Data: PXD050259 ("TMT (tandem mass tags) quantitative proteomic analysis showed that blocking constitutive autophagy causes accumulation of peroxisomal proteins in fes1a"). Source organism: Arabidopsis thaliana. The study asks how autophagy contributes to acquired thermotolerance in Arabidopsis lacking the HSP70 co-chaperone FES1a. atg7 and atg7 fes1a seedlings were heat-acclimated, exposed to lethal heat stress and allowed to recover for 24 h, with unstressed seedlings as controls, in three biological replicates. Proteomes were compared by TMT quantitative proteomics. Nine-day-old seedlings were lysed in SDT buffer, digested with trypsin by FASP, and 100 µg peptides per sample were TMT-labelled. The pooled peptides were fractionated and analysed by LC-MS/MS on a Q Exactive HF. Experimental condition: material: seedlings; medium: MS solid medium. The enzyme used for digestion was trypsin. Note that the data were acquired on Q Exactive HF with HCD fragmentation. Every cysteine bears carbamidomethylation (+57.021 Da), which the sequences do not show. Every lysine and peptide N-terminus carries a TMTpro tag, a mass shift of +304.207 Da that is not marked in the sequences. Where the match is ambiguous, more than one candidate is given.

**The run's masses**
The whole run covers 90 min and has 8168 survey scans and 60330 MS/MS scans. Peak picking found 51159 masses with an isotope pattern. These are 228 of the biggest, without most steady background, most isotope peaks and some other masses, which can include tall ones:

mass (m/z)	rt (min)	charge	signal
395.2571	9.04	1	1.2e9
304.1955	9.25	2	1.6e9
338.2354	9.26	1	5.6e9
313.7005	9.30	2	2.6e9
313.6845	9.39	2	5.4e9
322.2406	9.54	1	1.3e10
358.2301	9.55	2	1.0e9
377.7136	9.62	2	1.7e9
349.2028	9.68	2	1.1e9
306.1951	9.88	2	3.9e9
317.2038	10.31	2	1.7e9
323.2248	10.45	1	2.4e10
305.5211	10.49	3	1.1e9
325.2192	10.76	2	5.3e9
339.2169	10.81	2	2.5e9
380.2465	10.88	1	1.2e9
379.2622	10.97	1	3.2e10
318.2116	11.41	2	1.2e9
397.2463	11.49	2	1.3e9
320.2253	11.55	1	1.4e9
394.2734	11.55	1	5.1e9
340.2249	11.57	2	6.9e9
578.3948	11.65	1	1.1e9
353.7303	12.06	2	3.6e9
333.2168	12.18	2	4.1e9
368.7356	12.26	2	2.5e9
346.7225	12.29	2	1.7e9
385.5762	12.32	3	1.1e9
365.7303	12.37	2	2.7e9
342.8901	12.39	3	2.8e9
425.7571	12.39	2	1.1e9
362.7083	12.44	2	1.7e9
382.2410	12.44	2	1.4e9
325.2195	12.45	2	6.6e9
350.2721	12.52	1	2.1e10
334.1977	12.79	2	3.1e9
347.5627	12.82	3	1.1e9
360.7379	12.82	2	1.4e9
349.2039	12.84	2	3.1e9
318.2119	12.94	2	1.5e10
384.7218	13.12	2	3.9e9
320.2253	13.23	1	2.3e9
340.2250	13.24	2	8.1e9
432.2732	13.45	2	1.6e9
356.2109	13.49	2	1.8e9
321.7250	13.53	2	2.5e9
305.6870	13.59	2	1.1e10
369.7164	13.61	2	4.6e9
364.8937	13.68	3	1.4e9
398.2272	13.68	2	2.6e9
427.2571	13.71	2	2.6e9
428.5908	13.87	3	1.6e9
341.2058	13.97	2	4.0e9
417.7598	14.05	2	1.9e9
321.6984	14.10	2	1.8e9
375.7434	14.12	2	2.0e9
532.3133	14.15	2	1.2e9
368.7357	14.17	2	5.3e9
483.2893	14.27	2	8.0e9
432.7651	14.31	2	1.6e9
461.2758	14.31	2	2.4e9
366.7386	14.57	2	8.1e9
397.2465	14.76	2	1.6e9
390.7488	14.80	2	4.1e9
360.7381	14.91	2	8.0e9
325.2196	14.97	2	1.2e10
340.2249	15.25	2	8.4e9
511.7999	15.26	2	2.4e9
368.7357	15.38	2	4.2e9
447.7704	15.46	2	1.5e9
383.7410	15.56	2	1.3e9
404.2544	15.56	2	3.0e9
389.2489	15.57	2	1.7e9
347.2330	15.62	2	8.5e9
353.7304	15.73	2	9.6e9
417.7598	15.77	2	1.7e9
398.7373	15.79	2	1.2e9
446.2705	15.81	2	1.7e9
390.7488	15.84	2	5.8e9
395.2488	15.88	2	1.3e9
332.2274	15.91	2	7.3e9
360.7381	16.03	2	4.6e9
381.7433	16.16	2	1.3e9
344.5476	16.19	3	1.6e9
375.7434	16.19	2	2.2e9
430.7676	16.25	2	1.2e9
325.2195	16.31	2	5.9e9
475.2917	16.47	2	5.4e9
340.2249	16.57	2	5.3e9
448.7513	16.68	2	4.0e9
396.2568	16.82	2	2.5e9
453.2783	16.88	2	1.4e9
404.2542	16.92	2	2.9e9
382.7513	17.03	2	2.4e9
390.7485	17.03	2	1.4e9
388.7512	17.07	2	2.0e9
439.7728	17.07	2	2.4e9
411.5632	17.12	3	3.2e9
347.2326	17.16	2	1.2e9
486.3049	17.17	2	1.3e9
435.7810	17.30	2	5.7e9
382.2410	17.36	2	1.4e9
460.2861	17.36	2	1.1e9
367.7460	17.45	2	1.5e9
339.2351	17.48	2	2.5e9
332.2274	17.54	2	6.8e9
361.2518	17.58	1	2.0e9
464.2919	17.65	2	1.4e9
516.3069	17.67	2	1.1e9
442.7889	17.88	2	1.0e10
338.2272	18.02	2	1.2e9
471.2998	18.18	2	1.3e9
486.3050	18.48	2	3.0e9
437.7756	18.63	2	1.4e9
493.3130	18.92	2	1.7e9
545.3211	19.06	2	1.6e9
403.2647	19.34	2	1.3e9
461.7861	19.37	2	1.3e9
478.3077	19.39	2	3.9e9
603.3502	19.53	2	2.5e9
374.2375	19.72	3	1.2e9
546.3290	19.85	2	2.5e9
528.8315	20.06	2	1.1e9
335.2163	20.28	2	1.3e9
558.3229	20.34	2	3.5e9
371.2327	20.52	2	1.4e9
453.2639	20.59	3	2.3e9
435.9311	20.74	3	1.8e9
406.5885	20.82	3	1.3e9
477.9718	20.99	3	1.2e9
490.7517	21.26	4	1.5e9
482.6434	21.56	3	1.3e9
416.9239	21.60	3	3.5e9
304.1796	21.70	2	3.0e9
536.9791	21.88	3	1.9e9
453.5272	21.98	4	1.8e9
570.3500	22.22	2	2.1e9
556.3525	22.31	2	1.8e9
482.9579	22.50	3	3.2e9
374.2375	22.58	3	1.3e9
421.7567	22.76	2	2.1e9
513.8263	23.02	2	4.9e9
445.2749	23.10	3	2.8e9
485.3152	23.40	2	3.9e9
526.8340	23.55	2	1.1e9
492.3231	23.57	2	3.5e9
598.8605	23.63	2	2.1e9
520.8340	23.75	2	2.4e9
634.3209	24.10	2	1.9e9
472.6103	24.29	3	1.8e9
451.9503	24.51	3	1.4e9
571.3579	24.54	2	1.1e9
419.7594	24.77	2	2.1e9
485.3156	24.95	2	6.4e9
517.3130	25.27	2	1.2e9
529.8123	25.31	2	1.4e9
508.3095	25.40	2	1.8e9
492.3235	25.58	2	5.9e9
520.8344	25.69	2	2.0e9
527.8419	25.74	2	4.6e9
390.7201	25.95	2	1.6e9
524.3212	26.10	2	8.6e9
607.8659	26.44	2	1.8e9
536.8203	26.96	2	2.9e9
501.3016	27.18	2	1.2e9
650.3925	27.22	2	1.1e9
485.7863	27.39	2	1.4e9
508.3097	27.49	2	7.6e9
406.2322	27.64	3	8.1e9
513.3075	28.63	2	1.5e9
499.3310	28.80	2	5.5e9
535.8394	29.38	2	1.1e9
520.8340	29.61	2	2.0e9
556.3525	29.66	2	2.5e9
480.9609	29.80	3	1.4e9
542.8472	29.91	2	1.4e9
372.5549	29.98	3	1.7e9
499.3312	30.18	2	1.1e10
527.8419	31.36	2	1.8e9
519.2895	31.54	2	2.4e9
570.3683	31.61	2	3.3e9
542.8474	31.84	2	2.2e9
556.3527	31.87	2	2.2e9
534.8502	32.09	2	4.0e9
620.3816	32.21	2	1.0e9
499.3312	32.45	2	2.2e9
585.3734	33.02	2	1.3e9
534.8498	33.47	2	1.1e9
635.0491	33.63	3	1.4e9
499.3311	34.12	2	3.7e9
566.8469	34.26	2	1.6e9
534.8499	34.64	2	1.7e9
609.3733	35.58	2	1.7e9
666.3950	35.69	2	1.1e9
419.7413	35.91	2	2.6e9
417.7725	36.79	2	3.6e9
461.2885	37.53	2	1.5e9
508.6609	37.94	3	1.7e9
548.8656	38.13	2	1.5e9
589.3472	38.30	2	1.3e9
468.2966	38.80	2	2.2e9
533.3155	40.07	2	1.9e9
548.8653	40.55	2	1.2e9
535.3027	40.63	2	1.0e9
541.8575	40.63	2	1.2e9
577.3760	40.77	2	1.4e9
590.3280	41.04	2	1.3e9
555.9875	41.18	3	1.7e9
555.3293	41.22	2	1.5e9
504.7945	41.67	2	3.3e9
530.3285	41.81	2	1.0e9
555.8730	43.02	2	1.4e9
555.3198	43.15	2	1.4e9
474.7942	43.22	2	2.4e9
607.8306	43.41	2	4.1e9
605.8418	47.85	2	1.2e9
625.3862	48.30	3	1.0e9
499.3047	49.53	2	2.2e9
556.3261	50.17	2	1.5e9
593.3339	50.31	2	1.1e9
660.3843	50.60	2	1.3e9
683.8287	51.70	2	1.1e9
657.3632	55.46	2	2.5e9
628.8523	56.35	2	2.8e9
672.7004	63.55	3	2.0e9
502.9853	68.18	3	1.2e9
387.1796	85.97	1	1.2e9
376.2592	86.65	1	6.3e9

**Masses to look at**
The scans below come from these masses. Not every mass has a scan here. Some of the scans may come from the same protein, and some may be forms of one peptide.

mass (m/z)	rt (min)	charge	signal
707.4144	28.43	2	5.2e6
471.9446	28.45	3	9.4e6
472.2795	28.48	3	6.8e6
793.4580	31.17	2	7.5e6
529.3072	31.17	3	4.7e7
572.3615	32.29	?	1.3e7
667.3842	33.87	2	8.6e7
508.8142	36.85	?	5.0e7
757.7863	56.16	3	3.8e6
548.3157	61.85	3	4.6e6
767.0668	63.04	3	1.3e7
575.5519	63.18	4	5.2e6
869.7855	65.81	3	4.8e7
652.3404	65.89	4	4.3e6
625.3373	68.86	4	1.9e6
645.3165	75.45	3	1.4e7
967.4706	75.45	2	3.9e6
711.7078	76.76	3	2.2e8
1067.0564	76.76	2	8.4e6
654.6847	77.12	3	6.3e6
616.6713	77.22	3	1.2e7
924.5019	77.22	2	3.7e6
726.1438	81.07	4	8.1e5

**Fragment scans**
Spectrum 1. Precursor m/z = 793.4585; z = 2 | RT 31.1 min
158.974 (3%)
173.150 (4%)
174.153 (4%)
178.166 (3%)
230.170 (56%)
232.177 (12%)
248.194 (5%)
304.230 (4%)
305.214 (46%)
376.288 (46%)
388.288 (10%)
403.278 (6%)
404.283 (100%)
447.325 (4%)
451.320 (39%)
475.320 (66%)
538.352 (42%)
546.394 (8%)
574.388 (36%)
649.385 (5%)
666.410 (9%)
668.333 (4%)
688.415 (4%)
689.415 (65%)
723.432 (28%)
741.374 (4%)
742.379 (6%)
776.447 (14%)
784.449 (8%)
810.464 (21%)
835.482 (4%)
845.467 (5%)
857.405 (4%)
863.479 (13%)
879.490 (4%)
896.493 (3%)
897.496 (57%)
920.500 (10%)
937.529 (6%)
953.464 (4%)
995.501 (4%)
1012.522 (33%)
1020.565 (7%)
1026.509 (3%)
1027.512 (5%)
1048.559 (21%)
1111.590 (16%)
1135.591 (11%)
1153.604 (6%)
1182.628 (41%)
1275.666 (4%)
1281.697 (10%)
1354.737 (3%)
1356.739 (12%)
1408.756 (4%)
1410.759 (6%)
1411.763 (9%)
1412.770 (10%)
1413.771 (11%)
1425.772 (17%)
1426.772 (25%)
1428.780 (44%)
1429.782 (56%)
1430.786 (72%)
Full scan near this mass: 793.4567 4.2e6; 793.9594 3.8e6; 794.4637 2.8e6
Explained peaks:
305.21 whole tag
376.29 a1
404.28 b1
447.33 a2
451.32 y1
475.32 b2
538.35 y2
546.39 a3
574.39 b3
649.39 y3-NH3
666.41 y3
689.42 b4
723.43 y4
776.45 b5
784.45 p-H2O++
810.46 y5
835.48 a6
845.47 b6-H2O
863.48 b6
879.49 y6-H2O
897.50 y6
920.50 b7
995.50 y7-NH3
1012.52 y7
1020.57 a8
1048.56 b8
1111.59 y8
1135.59 b9
1182.63 y9
Likeliest peptide: VAVDSSGQSK
Confidence in the match: very strong, 99%
Alternative assignments: none
Source protein: Polyadenylate-binding protein 2 (PAB2, P42731)

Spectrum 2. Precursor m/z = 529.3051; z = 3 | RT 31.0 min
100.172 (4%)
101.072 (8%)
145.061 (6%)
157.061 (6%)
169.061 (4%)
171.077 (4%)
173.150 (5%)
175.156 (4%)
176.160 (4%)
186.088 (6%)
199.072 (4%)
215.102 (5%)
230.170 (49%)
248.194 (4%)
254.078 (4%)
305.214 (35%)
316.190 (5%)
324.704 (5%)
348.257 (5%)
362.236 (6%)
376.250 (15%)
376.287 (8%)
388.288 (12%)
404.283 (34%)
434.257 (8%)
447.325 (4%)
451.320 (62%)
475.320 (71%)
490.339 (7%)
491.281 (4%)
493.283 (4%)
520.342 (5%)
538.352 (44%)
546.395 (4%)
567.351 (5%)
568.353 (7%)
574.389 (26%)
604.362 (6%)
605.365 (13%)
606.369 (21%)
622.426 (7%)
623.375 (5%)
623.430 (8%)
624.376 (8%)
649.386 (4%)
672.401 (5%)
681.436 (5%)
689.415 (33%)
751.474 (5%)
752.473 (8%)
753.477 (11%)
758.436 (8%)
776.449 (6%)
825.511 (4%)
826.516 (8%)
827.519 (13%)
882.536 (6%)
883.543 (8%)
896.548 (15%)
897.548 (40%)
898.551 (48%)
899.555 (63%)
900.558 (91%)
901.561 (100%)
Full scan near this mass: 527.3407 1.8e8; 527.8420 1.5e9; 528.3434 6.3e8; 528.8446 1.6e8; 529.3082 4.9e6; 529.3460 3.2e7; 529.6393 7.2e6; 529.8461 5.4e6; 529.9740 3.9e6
The same neutral mass as scan 1, in a different charge state and at about the same time. Shared peaks include that scan's b1, b2, b3, b4, b5, y1 and y2.
Explained peaks:
101.07 Q immonium
305.21 whole tag
324.70 y3-H2O++
376.29 a1
404.28 b1
447.33 a2
451.32 y1
475.32 b2
520.34 y2-H2O
538.35 y2
546.40 a3
574.39 b3
649.39 y3-NH3
689.42 b4
758.44 b5-H2O
776.45 b5
Likeliest peptide: VAVDSSGQSK
Confidence in the match: very strong, 99%
Alternative assignments: none
Source protein: Polyadenylate-binding protein 2 (PAB2, P42731)

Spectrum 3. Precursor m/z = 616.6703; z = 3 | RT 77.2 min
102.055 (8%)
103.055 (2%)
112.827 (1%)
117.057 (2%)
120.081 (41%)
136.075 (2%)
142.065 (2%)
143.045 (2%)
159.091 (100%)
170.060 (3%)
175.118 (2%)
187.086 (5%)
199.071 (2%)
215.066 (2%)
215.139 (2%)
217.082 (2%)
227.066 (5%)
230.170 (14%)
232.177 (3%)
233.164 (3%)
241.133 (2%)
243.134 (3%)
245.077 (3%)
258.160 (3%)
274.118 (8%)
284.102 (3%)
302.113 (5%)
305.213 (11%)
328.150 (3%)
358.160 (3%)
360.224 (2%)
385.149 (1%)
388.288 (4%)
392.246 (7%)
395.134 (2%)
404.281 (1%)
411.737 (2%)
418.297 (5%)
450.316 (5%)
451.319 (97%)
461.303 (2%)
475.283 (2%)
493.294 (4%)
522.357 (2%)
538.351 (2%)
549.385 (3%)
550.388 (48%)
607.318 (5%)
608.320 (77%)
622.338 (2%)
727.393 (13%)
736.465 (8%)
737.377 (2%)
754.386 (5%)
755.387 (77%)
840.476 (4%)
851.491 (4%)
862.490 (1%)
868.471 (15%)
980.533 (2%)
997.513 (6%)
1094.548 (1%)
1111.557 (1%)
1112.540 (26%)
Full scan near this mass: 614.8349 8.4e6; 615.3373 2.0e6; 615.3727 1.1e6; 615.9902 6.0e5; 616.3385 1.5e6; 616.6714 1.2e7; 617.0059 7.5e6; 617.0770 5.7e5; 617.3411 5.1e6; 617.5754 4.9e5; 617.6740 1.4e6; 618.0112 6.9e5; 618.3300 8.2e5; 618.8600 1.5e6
Explained peaks:
102.06 E immonium
120.08 F immonium
159.09 W immonium
199.07 int TD-H2O
215.14 int IE-CO
217.08 int TD
227.07 int ED-H2O
243.13 int IE
245.08 int ED
274.12 int DW-CO
302.11 int DW
305.21 whole tag
358.16 int IED
360.22 y3-NH3++
392.25 b1
451.32 y1
475.28 b2-H2O
493.29 b2
550.39 y2
608.32 b3
727.39 a4
736.47 y3
737.38 b4-H2O
755.39 b4
840.48 a5
851.49 y4
868.47 b5
980.53 y5
997.51 b6
1112.54 b7
Likeliest peptide: STDFIEDWVK
Confidence in the match: very strong, 99%
Alternative assignments: none
Source protein: Beta carbonic anhydrase 1, chloroplastic (BCA1, P27140) (or a close relative)

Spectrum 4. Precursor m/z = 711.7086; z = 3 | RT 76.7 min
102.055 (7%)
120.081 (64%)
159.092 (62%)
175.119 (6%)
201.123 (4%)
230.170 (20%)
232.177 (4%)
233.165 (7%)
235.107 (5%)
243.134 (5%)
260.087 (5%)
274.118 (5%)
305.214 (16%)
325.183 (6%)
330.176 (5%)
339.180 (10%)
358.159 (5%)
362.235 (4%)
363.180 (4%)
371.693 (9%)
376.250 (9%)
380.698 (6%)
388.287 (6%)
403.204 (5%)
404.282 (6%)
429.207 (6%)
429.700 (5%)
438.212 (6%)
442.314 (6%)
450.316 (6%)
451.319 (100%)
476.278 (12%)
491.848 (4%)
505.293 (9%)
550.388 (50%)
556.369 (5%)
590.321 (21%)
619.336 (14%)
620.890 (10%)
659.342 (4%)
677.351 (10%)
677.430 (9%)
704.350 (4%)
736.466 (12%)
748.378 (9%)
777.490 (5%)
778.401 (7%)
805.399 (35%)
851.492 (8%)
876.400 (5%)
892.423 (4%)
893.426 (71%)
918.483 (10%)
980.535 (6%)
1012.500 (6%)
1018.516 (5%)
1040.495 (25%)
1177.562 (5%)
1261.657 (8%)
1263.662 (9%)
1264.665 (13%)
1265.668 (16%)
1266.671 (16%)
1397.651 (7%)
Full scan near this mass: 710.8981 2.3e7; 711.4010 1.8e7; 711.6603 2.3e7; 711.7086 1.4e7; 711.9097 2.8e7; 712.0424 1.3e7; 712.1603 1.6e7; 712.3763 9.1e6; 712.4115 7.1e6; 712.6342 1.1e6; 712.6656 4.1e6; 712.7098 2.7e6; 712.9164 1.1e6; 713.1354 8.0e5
Against scan 3, this peptide measures about 285.11 Da heavier. Recurring here: that scan's y1, y2, y3, y4 and y5. Moved by the same mass: that scan's b1 to 677.35 (b4 here), b2 to 778.40 (b5 here), b3 to 893.43 (b6 here), b4 to 1040.50 (b7 here), b7 to 1397.65 (b10 here).
Explained peaks:
102.06 E immonium
120.08 F immonium
159.09 W immonium
243.13 int IE
305.21 whole tag
358.16 int IED
362.24 b1
451.32 y1
476.28 b2
550.39 y2
590.32 b3
659.34 b4-H2O
677.35 b4
736.47 y3
778.40 b5
851.49 y4
876.40 b6-NH3
893.43 b6
980.54 y5
1012.50 a7
1040.50 b7
1397.65 b10
Likeliest peptide: GNNSTDFIEDWVK
Confidence in the match: very strong, 99%
Alternative assignments: none
Source protein: Beta carbonic anhydrase 1, chloroplastic (BCA1, P27140) (or a close relative)

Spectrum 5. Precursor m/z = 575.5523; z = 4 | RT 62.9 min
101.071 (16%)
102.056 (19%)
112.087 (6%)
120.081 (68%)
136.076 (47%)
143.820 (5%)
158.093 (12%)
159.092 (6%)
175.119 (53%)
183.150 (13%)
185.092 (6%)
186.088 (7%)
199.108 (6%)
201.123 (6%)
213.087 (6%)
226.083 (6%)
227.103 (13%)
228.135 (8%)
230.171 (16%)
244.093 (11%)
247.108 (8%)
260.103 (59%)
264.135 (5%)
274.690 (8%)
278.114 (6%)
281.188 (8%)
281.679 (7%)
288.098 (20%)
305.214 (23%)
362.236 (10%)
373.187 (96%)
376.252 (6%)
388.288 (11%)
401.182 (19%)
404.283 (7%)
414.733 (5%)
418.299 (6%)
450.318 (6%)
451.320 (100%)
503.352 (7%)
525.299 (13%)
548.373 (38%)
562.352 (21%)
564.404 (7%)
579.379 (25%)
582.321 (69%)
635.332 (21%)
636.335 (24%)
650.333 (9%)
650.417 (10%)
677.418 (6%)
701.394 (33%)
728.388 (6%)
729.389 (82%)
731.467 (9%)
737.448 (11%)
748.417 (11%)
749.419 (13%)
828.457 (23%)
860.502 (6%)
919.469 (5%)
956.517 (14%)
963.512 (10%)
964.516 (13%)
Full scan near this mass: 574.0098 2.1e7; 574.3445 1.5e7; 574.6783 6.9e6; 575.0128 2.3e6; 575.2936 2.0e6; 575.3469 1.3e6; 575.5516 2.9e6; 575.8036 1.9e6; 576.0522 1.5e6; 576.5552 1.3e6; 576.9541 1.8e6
Explained peaks:
101.07 Q immonium
102.06 E immonium
120.08 F immonium
136.08 Y immonium
158.09 int AN-CO
186.09 int AN
226.08 int NE-H2O
228.14 int VQ
244.09 int NE
281.68 y2-NH3++
305.21 whole tag
362.24 b1
451.32 y1
525.30 b2
562.35 y2-NH3
579.38 y2
582.32 b3
650.42 y3
701.39 a4
729.39 b4
737.45 y4
828.46 b5
956.52 b6
Likeliest peptide: GYGFVQYANEESAQK
Confidence in the match: very strong, 99%
Alternative assignments: none
Source protein: Polyadenylate-binding protein 2 (PAB2, P42731)

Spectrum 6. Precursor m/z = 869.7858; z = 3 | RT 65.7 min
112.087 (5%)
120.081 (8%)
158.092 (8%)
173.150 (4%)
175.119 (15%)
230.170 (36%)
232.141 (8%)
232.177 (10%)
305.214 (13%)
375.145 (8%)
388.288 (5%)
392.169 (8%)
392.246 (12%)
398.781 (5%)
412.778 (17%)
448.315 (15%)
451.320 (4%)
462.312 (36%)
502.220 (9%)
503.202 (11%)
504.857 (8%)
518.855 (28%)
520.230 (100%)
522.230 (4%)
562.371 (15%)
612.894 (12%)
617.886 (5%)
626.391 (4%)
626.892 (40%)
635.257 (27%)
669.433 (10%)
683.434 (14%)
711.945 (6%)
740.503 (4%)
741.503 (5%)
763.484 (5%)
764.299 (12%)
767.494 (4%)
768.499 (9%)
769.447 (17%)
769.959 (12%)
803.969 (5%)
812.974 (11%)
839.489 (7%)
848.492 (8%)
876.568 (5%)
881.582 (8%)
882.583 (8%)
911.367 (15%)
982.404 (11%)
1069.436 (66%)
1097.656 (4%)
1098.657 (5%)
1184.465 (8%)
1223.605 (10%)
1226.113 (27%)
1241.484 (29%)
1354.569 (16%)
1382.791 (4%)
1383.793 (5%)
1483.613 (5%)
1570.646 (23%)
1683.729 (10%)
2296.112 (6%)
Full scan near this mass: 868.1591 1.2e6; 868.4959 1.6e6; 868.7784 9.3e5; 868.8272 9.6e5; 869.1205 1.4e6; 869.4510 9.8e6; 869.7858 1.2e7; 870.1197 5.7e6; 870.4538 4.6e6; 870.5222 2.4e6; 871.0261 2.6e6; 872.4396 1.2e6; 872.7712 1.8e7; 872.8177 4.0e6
Explained peaks:
112.09 R-NH3 immonium
120.08 F immonium
158.09 y1-NH3
175.12 y1
232.14 y2
305.21 whole tag
375.15 y3-NH3
392.17 y3
392.25 b1
412.78 b2++
462.31 b3++
502.22 y4-H2O
503.20 y4-NH3
518.86 b4++
520.23 y4
562.37 b5++
617.89 b6-H2O++
626.89 b6++
635.26 y5
683.43 b7++
711.95 b8++
764.30 y6
803.97 b10-H2O++
812.97 b10++
839.49 b11-H2O++
848.49 b11++
911.37 y7
982.40 y8
1069.44 y9
1184.47 y10
1241.48 y11
1354.57 y12
1483.61 y13
1570.65 y14
1683.73 y15
Likeliest peptide: SKVISELGDSAFEDQCGR as its M+1 isotope
Confidence in the match: very strong, 99%
Alternative assignments: none
Source protein: Beta carbonic anhydrase 1, chloroplastic (BCA1, P27140)

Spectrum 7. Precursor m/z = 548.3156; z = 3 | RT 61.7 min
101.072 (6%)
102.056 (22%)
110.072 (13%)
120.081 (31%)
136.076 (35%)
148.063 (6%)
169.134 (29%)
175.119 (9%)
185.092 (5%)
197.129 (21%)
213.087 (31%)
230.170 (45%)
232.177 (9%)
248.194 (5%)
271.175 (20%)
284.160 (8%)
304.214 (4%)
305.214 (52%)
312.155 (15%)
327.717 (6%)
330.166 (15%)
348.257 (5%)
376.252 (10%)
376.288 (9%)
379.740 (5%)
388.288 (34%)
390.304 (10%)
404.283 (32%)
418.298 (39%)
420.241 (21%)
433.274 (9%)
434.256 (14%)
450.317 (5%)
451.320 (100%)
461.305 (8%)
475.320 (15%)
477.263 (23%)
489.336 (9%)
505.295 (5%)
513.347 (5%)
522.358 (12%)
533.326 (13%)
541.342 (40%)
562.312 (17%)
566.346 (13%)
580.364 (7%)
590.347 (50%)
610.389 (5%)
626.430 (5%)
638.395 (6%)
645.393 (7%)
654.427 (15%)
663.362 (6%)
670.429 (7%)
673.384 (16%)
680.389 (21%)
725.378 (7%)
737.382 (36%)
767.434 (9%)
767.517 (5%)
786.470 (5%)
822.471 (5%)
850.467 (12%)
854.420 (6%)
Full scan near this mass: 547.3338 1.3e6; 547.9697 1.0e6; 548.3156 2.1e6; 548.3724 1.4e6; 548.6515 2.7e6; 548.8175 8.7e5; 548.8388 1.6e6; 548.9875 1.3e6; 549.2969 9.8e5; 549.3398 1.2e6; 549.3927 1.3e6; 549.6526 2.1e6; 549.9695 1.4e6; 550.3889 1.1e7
Explained peaks:
305.21 whole tag
390.30 a1
418.30 b1
451.32 y1
533.33 b2
566.35 y2
590.35 b3
663.36 y3-NH3
673.38 b4-CH4SO
680.39 y3
737.38 b4
786.47 b5-CH4SO
822.47 a5
850.47 b5
Likeliest peptide: LN[Deamidated]GM[Oxidation]LLNDK
Confidence in the match: very strong, 99%
Alternative assignments: none
Source protein: Polyadenylate-binding protein 2 (PAB2, P42731) (or a close relative)

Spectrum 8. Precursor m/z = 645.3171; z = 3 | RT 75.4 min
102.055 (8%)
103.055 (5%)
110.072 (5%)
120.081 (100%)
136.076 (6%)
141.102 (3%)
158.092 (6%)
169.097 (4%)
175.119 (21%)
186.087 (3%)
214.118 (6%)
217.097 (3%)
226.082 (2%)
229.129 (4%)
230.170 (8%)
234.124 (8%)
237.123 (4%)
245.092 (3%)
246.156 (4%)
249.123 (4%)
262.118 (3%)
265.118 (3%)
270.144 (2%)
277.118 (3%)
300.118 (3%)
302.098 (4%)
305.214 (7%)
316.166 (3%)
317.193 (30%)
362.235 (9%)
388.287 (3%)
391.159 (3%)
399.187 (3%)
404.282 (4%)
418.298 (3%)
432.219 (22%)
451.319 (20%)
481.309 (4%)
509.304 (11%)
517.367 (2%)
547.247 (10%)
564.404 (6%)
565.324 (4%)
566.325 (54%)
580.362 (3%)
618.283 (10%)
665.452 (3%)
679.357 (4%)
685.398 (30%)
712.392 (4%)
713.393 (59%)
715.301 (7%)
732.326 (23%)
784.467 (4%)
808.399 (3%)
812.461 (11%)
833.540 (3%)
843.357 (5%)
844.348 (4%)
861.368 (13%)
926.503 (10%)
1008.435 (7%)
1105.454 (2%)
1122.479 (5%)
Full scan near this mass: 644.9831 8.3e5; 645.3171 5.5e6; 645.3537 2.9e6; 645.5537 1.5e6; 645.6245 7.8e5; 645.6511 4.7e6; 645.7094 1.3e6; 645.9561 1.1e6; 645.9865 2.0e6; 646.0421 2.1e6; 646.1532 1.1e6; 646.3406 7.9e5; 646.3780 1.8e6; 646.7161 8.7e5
Explained peaks:
102.06 E immonium
120.08 F immonium
158.09 y1-NH3
175.12 y1
186.09 int NA
214.12 int VN
229.13 y2-NH3
234.12 int NF-CO
246.16 y2
249.12 int FE-CO
262.12 int NF
265.12 y5-H2O++
277.12 int FE
302.10 int ADD
305.21 whole tag
317.19 y3
362.24 b1
391.16 int NFE
432.22 y4
481.31 a2
509.30 b2
547.25 y5
566.33 b3
618.28 y6
685.40 a4
713.39 b4
715.30 y7-NH3
732.33 y7
784.47 a5
812.46 b5
843.36 y8-H2O
844.35 y8-NH3
861.37 y8
926.50 b6
1008.44 y9
1105.45 y10-NH3
1122.48 y10
Likeliest peptide: GFGFVNFENADDAAR
Confidence in the match: very strong, 99%
Alternative assignments: none
Source protein: Polyadenylate-binding protein 2 (PAB2, P42731)

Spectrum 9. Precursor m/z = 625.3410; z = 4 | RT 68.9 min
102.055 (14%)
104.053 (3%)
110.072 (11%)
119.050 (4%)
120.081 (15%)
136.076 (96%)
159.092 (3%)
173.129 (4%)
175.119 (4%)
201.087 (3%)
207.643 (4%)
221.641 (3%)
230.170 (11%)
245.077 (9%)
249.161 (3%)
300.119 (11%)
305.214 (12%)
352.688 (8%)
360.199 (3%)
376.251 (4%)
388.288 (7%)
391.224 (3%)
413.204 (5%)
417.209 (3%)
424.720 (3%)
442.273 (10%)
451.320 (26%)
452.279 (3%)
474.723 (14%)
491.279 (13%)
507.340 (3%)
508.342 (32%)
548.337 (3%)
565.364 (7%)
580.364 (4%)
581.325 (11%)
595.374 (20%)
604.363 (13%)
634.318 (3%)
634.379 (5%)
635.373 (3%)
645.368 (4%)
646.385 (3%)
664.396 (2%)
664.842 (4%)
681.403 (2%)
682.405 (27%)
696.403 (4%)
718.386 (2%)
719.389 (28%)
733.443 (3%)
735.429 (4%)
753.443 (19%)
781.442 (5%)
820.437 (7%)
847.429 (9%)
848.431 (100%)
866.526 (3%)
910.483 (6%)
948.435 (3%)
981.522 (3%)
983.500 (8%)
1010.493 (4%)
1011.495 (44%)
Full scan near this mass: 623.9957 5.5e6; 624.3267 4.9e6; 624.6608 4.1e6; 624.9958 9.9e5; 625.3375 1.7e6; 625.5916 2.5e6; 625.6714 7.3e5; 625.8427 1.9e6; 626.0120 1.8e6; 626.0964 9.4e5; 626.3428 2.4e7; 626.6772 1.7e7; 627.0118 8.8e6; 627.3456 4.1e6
Explained peaks:
102.06 E immonium
110.07 H immonium
120.08 F immonium
136.08 Y immonium
221.64 b1++
305.21 whole tag
352.69 b3++
417.21 b4++
442.27 b1
451.32 y1
474.72 b5++
580.36 y2
820.44 b8-NH3++
948.44 b5
Likeliest peptide: HFDEDLYKDFEK
Confidence in the match: very strong, 99%
Alternative assignments: none
Source protein: La-related protein 1A (LARP1A, Q940X9)

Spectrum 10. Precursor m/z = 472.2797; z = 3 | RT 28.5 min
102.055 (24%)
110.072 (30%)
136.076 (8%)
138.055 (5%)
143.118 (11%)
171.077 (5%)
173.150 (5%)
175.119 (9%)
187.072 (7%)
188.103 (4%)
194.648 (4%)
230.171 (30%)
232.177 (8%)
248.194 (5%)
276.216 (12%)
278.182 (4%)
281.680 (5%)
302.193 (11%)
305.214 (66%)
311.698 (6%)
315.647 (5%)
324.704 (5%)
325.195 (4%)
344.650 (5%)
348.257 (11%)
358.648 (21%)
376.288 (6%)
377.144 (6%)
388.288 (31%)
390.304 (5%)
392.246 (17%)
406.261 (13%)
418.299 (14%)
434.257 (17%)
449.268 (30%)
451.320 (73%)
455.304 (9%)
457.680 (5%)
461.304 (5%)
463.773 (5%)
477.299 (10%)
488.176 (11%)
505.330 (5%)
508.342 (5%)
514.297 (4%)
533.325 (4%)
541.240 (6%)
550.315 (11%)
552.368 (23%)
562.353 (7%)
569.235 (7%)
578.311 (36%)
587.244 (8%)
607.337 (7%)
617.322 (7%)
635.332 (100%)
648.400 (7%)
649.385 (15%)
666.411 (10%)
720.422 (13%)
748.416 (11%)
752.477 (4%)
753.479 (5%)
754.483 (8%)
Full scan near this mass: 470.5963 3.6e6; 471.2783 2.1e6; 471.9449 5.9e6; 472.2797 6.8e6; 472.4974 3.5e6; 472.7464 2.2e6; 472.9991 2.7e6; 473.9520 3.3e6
Explained peaks:
102.06 E immonium
187.07 int GE
305.21 whole tag
324.70 y3-H2O++
325.20 y3-NH3++
392.25 b1
449.27 b2
451.32 y1
550.32 a3
552.37 y2
578.31 b3
607.34 a4
617.32 b4-H2O
635.33 b4
648.40 y3-H2O
649.39 y3-NH3
666.41 y3
720.42 a5
748.42 b5
Likeliest peptide: SGEGLNTK as its M+1 isotope
Confidence in the match: very strong, 99%
Alternative assignments: none
Source protein: La-related protein 1A (LARP1A, Q940X9)

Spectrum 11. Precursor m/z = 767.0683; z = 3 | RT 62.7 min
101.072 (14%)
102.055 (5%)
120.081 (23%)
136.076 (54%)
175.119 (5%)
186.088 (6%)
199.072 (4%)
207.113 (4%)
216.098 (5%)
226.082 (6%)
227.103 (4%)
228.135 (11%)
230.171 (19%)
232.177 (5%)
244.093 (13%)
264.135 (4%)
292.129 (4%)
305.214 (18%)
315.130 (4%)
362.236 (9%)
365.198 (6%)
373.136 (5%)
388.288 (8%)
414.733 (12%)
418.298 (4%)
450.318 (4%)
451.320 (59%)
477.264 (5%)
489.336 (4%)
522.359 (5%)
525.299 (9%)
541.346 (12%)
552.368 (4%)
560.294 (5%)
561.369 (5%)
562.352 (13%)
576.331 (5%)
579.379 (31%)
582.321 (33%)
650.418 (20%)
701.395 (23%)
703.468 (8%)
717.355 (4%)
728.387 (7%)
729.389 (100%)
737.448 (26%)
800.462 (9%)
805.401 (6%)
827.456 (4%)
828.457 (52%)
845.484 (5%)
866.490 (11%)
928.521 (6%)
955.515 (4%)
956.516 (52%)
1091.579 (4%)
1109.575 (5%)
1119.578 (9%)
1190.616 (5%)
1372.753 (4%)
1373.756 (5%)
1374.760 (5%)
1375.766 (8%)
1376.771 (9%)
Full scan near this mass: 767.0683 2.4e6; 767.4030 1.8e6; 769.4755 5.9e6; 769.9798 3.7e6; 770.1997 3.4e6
Same neutral mass as scan 5, at another charge and at about the same time. The peaks in common include scan 5's b3, b4, b5, b6, y1, y2, y3 and y4.
Explained peaks:
101.07 Q immonium
102.06 E immonium
120.08 F immonium
136.08 Y immonium
186.09 int AN
216.10 int NE-CO
226.08 int NE-H2O
228.14 int VQ
244.09 int NE
264.14 int QY-CO
292.13 int QY
305.21 whole tag
315.13 int ANE
362.24 b1
373.14 int NEE
451.32 y1
525.30 b2
561.37 y2-H2O
562.35 y2-NH3
579.38 y2
582.32 b3
650.42 y3
701.40 a4
729.39 b4
737.45 y4
800.46 a5
828.46 b5
866.49 y5
928.52 a6
956.52 b6
1091.58 a7
1109.58 y7
1119.58 b7
1190.62 b8
Likeliest peptide: GYGFVQYANEESAQK
Confidence in the match: very strong, 99%
Alternative assignments: none
Source protein: Polyadenylate-binding protein 2 (PAB2, P42731)

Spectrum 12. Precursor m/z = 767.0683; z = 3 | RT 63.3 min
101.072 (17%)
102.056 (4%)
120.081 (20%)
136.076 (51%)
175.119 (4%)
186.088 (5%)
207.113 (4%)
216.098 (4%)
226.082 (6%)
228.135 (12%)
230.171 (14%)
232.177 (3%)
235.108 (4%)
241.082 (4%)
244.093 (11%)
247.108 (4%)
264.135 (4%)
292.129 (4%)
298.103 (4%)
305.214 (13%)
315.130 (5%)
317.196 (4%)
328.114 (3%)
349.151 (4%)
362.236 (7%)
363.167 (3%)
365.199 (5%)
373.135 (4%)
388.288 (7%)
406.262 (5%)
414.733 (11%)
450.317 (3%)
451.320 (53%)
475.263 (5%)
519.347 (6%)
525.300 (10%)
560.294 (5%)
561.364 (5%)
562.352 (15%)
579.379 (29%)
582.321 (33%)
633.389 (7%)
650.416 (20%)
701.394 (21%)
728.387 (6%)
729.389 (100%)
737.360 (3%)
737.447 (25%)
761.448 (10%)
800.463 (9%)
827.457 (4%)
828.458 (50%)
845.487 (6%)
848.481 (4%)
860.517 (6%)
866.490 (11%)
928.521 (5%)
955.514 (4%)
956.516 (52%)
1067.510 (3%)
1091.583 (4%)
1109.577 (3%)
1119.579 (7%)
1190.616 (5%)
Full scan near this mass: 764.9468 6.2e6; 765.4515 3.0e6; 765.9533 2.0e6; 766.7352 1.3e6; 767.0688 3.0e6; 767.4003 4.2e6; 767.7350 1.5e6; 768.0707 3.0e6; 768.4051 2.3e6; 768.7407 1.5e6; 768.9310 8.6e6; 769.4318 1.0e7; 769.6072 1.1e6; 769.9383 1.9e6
Same precursor as scan 11. The peaks in common include scan 11's b7, b8, y1, y2, y3, y4, y5 and y7.
Explained peaks:
101.07 Q immonium
102.06 E immonium
120.08 F immonium
136.08 Y immonium
186.09 int AN
207.11 int YA-CO
216.10 int NE-CO
226.08 int NE-H2O
228.14 int VQ
235.11 int YA
244.09 int NE
264.14 int QY-CO
292.13 int QY
305.21 whole tag
315.13 int ANE
317.20 y3-NH3++
349.15 int YAN
362.24 b1
363.17 int QYA
373.14 int NEE
451.32 y1
525.30 b2
561.36 y2-H2O
562.35 y2-NH3
579.38 y2
582.32 b3
633.39 y3-NH3
650.42 y3
701.39 a4
729.39 b4
737.45 y4
800.46 a5
828.46 b5
848.48 y5-H2O
866.49 y5
928.52 a6
956.52 b6
1091.58 a7
1109.58 y7
1119.58 b7
1190.62 b8
Likeliest peptide: GYGFVQYANEESAQK
Confidence in the match: very strong, 99%
Alternative assignments: none
Source protein: Polyadenylate-binding protein 2 (PAB2, P42731)

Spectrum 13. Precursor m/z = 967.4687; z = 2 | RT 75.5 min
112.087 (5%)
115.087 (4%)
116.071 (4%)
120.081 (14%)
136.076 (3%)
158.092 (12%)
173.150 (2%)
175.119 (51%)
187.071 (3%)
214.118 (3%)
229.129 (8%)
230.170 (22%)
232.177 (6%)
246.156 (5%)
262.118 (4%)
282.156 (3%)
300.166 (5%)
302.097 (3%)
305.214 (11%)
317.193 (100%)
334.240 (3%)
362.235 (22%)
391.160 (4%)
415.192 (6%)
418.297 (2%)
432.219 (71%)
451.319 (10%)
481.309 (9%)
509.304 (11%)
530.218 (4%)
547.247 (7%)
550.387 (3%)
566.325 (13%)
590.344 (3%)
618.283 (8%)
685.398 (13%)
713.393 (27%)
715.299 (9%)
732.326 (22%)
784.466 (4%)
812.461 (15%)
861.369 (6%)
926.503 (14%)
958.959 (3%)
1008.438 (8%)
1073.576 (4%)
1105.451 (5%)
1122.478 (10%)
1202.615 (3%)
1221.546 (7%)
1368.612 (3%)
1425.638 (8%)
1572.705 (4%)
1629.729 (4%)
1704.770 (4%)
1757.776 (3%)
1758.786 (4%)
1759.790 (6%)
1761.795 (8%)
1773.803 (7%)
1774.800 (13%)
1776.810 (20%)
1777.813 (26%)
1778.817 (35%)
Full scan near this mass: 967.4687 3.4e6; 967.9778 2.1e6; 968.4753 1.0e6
Same neutral mass as scan 8, at another charge and at about the same time. Shared peaks include that scan's y3, y4, y5, y6, y7, y8, y9 and y10.
Explained peaks:
112.09 R-NH3 immonium
120.08 F immonium
158.09 y1-NH3
175.12 y1
187.07 int AD
214.12 int VN
229.13 y2-NH3
246.16 y2
262.12 int NF
300.17 y3-NH3
302.10 int ADD
305.21 whole tag
317.19 y3
334.24 a1
362.24 b1
391.16 int NFE
415.19 y4-NH3
432.22 y4
481.31 a2
509.30 b2
530.22 y5-NH3
547.25 y5
566.33 b3
618.28 y6
685.40 a4
713.39 b4
715.30 y7-NH3
732.33 y7
784.47 a5
812.46 b5
861.37 y8
926.50 b6
958.96 p-NH3++
1008.44 y9
1073.58 b7
1105.45 y10-NH3
1122.48 y10
1202.62 b8
1221.55 y11
1368.61 y12
1425.64 y13
1572.71 y14
Likeliest peptide: GFGFVNFENADDAAR
Confidence in the match: very strong, 99%
Alternative assignments: none
Source protein: Polyadenylate-binding protein 2 (PAB2, P42731)

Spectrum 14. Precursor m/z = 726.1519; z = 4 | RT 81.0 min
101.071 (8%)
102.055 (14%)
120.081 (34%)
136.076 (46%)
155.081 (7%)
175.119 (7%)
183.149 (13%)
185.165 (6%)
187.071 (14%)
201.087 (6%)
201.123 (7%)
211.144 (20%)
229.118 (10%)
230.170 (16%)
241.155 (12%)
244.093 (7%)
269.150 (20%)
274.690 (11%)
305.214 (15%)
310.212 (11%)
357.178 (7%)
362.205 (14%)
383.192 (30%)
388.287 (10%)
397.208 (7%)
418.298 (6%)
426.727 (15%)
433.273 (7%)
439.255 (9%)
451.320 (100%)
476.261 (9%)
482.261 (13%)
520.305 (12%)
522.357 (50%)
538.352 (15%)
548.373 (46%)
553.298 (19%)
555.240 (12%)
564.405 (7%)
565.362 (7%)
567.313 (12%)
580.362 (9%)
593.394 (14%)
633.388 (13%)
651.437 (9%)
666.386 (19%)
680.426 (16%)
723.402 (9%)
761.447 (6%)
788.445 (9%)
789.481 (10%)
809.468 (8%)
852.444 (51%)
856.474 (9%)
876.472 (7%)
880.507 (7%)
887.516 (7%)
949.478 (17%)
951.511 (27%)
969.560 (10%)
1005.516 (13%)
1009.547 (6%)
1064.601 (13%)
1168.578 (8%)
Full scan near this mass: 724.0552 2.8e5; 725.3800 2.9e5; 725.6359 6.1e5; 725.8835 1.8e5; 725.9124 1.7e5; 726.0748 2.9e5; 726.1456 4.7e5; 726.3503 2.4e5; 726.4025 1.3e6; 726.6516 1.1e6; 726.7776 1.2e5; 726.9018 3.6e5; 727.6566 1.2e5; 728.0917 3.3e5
Explained peaks:
101.07 Q immonium
102.06 E immonium
136.08 Y immonium
305.21 whole tag
310.21 int PLV
357.18 int VEQ
439.26 int PLVE
451.32 y1
522.36 y2
553.30 b2
567.31 int PLVEQ
593.39 y3
666.39 b3
680.43 y4
723.40 b4
788.45 b5-CH4SO
809.47 y5
852.44 b5
880.51 y6
887.52 b6-CH4SO
951.51 b6
1009.55 y7
1064.60 b7
Likeliest peptide: TM[Oxidation]LGEVLYPLVEQVEAESAAK
Confidence in the match: very strong, 99%
Alternative assignments: none
Source protein: Polyadenylate-binding protein 2 (PAB2, P42731)

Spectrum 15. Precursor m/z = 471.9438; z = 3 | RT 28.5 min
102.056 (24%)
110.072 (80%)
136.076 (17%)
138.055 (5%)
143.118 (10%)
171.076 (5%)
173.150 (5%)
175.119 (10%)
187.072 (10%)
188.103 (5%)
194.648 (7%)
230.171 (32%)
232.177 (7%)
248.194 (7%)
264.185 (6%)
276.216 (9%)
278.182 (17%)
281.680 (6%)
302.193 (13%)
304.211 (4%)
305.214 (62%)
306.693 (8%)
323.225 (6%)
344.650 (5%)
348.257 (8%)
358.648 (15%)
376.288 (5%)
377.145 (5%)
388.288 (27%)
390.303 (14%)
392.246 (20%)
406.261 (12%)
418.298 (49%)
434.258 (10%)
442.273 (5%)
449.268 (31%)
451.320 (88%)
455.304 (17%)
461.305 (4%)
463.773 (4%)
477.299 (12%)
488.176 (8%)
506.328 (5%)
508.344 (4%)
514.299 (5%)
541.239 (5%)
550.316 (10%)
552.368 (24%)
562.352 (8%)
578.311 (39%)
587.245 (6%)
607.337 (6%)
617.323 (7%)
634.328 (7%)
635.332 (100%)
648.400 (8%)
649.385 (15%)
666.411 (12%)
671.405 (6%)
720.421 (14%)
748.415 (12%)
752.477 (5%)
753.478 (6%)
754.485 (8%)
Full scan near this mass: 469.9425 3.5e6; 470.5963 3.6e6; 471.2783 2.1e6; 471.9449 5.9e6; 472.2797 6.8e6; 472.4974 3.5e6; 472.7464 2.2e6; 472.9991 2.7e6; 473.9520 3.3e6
Explained peaks:
102.06 E immonium
305.21 whole tag
392.25 b1
449.27 b2
451.32 y1
550.32 a3
552.37 y2
578.31 b3
607.34 a4
617.32 b4-H2O
635.33 b4
648.40 y3-H2O
649.39 y3-NH3
666.41 y3
720.42 a5
748.42 b5
Likeliest peptide: SGEGLNTK
Confidence in the match: very strong, 99%
Alternative assignments: none
Source protein: La-related protein 1A (LARP1A, Q940X9)

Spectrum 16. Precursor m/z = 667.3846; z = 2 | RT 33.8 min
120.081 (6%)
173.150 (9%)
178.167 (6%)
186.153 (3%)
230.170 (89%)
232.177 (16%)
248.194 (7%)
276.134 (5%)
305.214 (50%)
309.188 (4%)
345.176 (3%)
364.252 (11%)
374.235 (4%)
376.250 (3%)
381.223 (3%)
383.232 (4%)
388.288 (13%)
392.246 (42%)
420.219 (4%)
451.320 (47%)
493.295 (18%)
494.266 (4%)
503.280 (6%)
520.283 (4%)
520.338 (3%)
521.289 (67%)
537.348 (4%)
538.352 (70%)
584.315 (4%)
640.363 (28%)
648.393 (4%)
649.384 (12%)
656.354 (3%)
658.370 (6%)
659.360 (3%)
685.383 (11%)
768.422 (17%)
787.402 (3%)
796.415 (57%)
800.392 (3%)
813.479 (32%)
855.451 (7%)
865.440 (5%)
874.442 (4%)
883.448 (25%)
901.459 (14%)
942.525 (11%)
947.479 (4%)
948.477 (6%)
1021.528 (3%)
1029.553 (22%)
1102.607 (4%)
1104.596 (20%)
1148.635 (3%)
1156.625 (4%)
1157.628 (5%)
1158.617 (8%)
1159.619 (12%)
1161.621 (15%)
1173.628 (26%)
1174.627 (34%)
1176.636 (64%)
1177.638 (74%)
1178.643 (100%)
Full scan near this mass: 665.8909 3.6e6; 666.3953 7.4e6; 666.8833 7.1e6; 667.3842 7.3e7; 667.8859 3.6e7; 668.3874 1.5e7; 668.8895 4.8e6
Explained peaks:
305.21 whole tag
364.25 a1
392.25 b1
451.32 y1
520.34 y2-H2O
538.35 y2
649.38 b4
685.38 y3
768.42 a5
796.42 b5
855.45 a6
865.44 b6-H2O
883.45 b6
942.53 y6
Likeliest peptide: SGLSM[Oxidation]SK
Confidence in the match: weak, 45%
Alternative assignments: none
Source protein: La-related protein 1A (LARP1A, Q940X9), if the peptide is right

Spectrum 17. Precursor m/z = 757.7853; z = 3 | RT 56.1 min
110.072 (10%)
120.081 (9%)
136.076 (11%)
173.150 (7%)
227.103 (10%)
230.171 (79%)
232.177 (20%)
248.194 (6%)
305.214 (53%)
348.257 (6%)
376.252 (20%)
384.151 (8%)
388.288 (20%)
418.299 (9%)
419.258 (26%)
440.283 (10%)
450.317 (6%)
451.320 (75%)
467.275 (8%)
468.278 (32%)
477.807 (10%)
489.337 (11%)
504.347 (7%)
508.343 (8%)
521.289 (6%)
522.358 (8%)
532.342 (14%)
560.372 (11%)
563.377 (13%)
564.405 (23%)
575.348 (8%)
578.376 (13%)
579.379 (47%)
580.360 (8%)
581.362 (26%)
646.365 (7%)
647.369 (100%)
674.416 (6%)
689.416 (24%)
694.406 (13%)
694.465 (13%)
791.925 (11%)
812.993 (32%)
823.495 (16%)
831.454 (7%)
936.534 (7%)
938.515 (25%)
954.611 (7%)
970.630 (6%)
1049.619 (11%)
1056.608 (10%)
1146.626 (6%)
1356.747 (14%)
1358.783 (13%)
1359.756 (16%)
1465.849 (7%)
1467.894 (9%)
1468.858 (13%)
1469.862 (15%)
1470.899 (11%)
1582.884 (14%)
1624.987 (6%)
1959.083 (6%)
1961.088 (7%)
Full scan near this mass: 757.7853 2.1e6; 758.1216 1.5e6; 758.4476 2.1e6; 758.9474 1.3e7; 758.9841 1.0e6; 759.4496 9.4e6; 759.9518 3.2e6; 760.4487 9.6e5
Explained peaks:
305.21 whole tag
419.26 b1
451.32 y1
504.35 a2
532.34 b2
563.38 y4++
564.41 y2
647.37 b3
812.99 y9++
831.45 b5
1624.99 y9
Likeliest peptide: NLDPSISDEKLK
Confidence in the match: very strong, 99%
Alternative assignments: none
Source protein: Polyadenylate-binding protein 2 (PAB2, P42731)
Probably co-isolated: ALAEPEGETDTVFRK, 3+, precursor 757.76. Ions: b2 489.34, b3 560.37, b4 689.42, y5 954.61, y9 1356.75

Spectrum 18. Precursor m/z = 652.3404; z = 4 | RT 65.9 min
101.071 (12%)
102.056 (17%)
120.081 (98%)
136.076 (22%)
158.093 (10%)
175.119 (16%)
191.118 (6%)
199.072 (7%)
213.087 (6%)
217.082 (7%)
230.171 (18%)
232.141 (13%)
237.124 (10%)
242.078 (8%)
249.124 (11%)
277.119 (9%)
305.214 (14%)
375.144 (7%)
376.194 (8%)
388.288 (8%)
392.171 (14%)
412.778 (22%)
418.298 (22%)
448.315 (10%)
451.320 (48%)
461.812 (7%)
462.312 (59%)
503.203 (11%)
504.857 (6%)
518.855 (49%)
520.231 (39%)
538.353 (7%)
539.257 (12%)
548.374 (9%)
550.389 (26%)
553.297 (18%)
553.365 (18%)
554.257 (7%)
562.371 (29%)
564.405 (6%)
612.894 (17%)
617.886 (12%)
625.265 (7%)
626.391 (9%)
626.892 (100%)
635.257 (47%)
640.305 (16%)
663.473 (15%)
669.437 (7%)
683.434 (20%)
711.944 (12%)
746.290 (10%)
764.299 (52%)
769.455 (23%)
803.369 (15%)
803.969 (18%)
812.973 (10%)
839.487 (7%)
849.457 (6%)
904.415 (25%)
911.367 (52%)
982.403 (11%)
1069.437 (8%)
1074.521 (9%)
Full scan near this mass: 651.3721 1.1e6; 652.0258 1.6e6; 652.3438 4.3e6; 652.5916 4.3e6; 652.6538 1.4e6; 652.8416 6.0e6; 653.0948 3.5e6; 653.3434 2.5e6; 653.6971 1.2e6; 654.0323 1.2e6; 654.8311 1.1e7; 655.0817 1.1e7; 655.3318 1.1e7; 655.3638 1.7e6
Explained peaks:
101.07 Q immonium
102.06 E immonium
120.08 F immonium
158.09 y1-NH3
175.12 y1
199.07 int SE-H2O
217.08 int SE
232.14 y2
249.12 int FE-CO
277.12 int FE
305.21 whole tag
375.14 y3-NH3
392.17 y3
412.78 b2++
462.31 b3++
503.20 y4-NH3
518.86 b4++
520.23 y4
553.37 b5-H2O++
562.37 b5++
617.89 b6-H2O++
626.89 b6++
635.26 y5
683.43 b7++
711.94 b8++
746.29 y6-H2O
764.30 y6
769.46 b9++
803.97 b10-H2O++
812.97 b10++
839.49 b11-H2O++
911.37 y7
982.40 y8
1069.44 y9
Likeliest peptide: SKVISELGDSAFEDQCGR
Confidence in the match: very strong, 99%
Alternative assignments: none
Source protein: Beta carbonic anhydrase 1, chloroplastic (BCA1, P27140)

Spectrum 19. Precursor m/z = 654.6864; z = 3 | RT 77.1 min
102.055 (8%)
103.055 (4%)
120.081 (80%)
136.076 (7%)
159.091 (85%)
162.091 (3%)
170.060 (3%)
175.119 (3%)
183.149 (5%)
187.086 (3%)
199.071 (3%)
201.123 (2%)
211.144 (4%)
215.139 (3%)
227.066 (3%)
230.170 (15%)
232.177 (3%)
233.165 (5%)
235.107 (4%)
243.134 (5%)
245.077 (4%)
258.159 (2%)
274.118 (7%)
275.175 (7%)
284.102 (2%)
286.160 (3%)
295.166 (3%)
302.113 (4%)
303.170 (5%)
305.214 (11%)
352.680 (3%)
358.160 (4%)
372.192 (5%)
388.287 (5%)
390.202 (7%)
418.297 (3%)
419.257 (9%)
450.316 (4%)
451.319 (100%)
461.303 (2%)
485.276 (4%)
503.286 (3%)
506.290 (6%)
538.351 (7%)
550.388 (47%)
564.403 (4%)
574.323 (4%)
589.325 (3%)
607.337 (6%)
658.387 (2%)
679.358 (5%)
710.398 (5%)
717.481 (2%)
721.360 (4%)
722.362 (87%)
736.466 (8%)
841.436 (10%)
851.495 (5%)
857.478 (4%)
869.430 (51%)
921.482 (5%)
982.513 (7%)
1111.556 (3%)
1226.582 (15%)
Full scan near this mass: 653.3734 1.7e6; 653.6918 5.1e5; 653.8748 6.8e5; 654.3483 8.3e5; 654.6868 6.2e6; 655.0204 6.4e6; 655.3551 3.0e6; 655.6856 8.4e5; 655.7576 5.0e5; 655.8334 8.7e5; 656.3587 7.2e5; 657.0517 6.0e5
Against scan 3, the neutral mass is about 114.05 Da heavier. Recurring here: scan 3's y1, y2, y3 and y4. Shifted by that mass: scan 3's b1 to 506.29 (b2 here), b2 to 607.34 (b3 here), b3 to 722.36 (b4 here), b4 to 869.43 (b5 here), b5 to 982.51 (b6 here).
Explained peaks:
102.06 E immonium
120.08 F immonium
159.09 W immonium
215.14 int IE-CO
227.07 int ED-H2O
243.13 int IE
245.08 int ED
274.12 int DW-CO
302.11 int DW
305.21 whole tag
358.16 int IED
372.19 int FIE-H2O
390.20 int FIE
419.26 b1
451.32 y1
506.29 b2
550.39 y2
589.33 b3-H2O
607.34 b3
722.36 b4
736.47 y3
841.44 a5
851.50 y4
869.43 b5
982.51 b6
1111.56 b7
1226.58 b8
Likeliest peptide: NSTDFIEDWVK
Confidence in the match: very strong, 99%
Alternative assignments: none
Source protein: Beta carbonic anhydrase 1, chloroplastic (BCA1, P27140) (or a close relative)

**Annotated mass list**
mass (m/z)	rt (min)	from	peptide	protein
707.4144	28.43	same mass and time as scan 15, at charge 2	SGEGLNTK	LARP1A
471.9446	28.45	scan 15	SGEGLNTK	LARP1A
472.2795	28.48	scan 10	SGEGLNTK as its M+1 isotope	LARP1A
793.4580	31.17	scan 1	VAVDSSGQSK	PAB2
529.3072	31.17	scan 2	VAVDSSGQSK	PAB2
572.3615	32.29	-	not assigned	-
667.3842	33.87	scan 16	SGLSM[Oxidation]SK (only a guess)	LARP1A, if the peptide is right
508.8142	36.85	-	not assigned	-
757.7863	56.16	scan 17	NLDPSISDEKLK	PAB2
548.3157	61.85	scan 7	LN[Deamidated]GM[Oxidation]LLNDK	PAB2 (or a close relative)
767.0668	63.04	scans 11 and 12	GYGFVQYANEESAQK	PAB2
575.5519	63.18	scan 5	GYGFVQYANEESAQK	PAB2
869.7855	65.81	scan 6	SKVISELGDSAFEDQCGR as its M+1 isotope	BCA1
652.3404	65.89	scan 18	SKVISELGDSAFEDQCGR	BCA1
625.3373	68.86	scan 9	HFDEDLYKDFEK	LARP1A
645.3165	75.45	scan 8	GFGFVNFENADDAAR	PAB2
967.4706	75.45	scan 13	GFGFVNFENADDAAR	PAB2
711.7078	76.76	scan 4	GNNSTDFIEDWVK	BCA1 (or a close relative)
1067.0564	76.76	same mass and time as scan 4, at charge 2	GNNSTDFIEDWVK	BCA1 (or a close relative)
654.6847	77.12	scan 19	NSTDFIEDWVK	BCA1 (or a close relative)
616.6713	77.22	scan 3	STDFIEDWVK	BCA1 (or a close relative)
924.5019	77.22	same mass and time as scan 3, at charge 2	STDFIEDWVK	BCA1 (or a close relative)
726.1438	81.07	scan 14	TM[Oxidation]LGEVLYPLVEQVEAESAAK	PAB2

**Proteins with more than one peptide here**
- Scans 1, 2, 5, 7, 8, 11, 12, 13, 14 and 17: 6 peptides of Polyadenylate-binding protein 2 (PAB2, P42731). These scans cover residues 155-179, 184-192, 256-270, 324-335 and 557-577 of its 629 residues. 1 of the peptides could also come from a close relative.
- Scans 3, 4, 6, 18 and 19: 4 peptides of Beta carbonic anhydrase 1, chloroplastic (BCA1, P27140). These scans cover residues 243-255 and 262-279 of its 347 residues. 3 of the peptides could also come from a close relative.
- Scans 9, 10 and 15: 2 peptides of La-related protein 1A (LARP1A, Q940X9). These scans cover residues 548-555 and 750-761 of its 826 residues. Scan 16 may belong here too.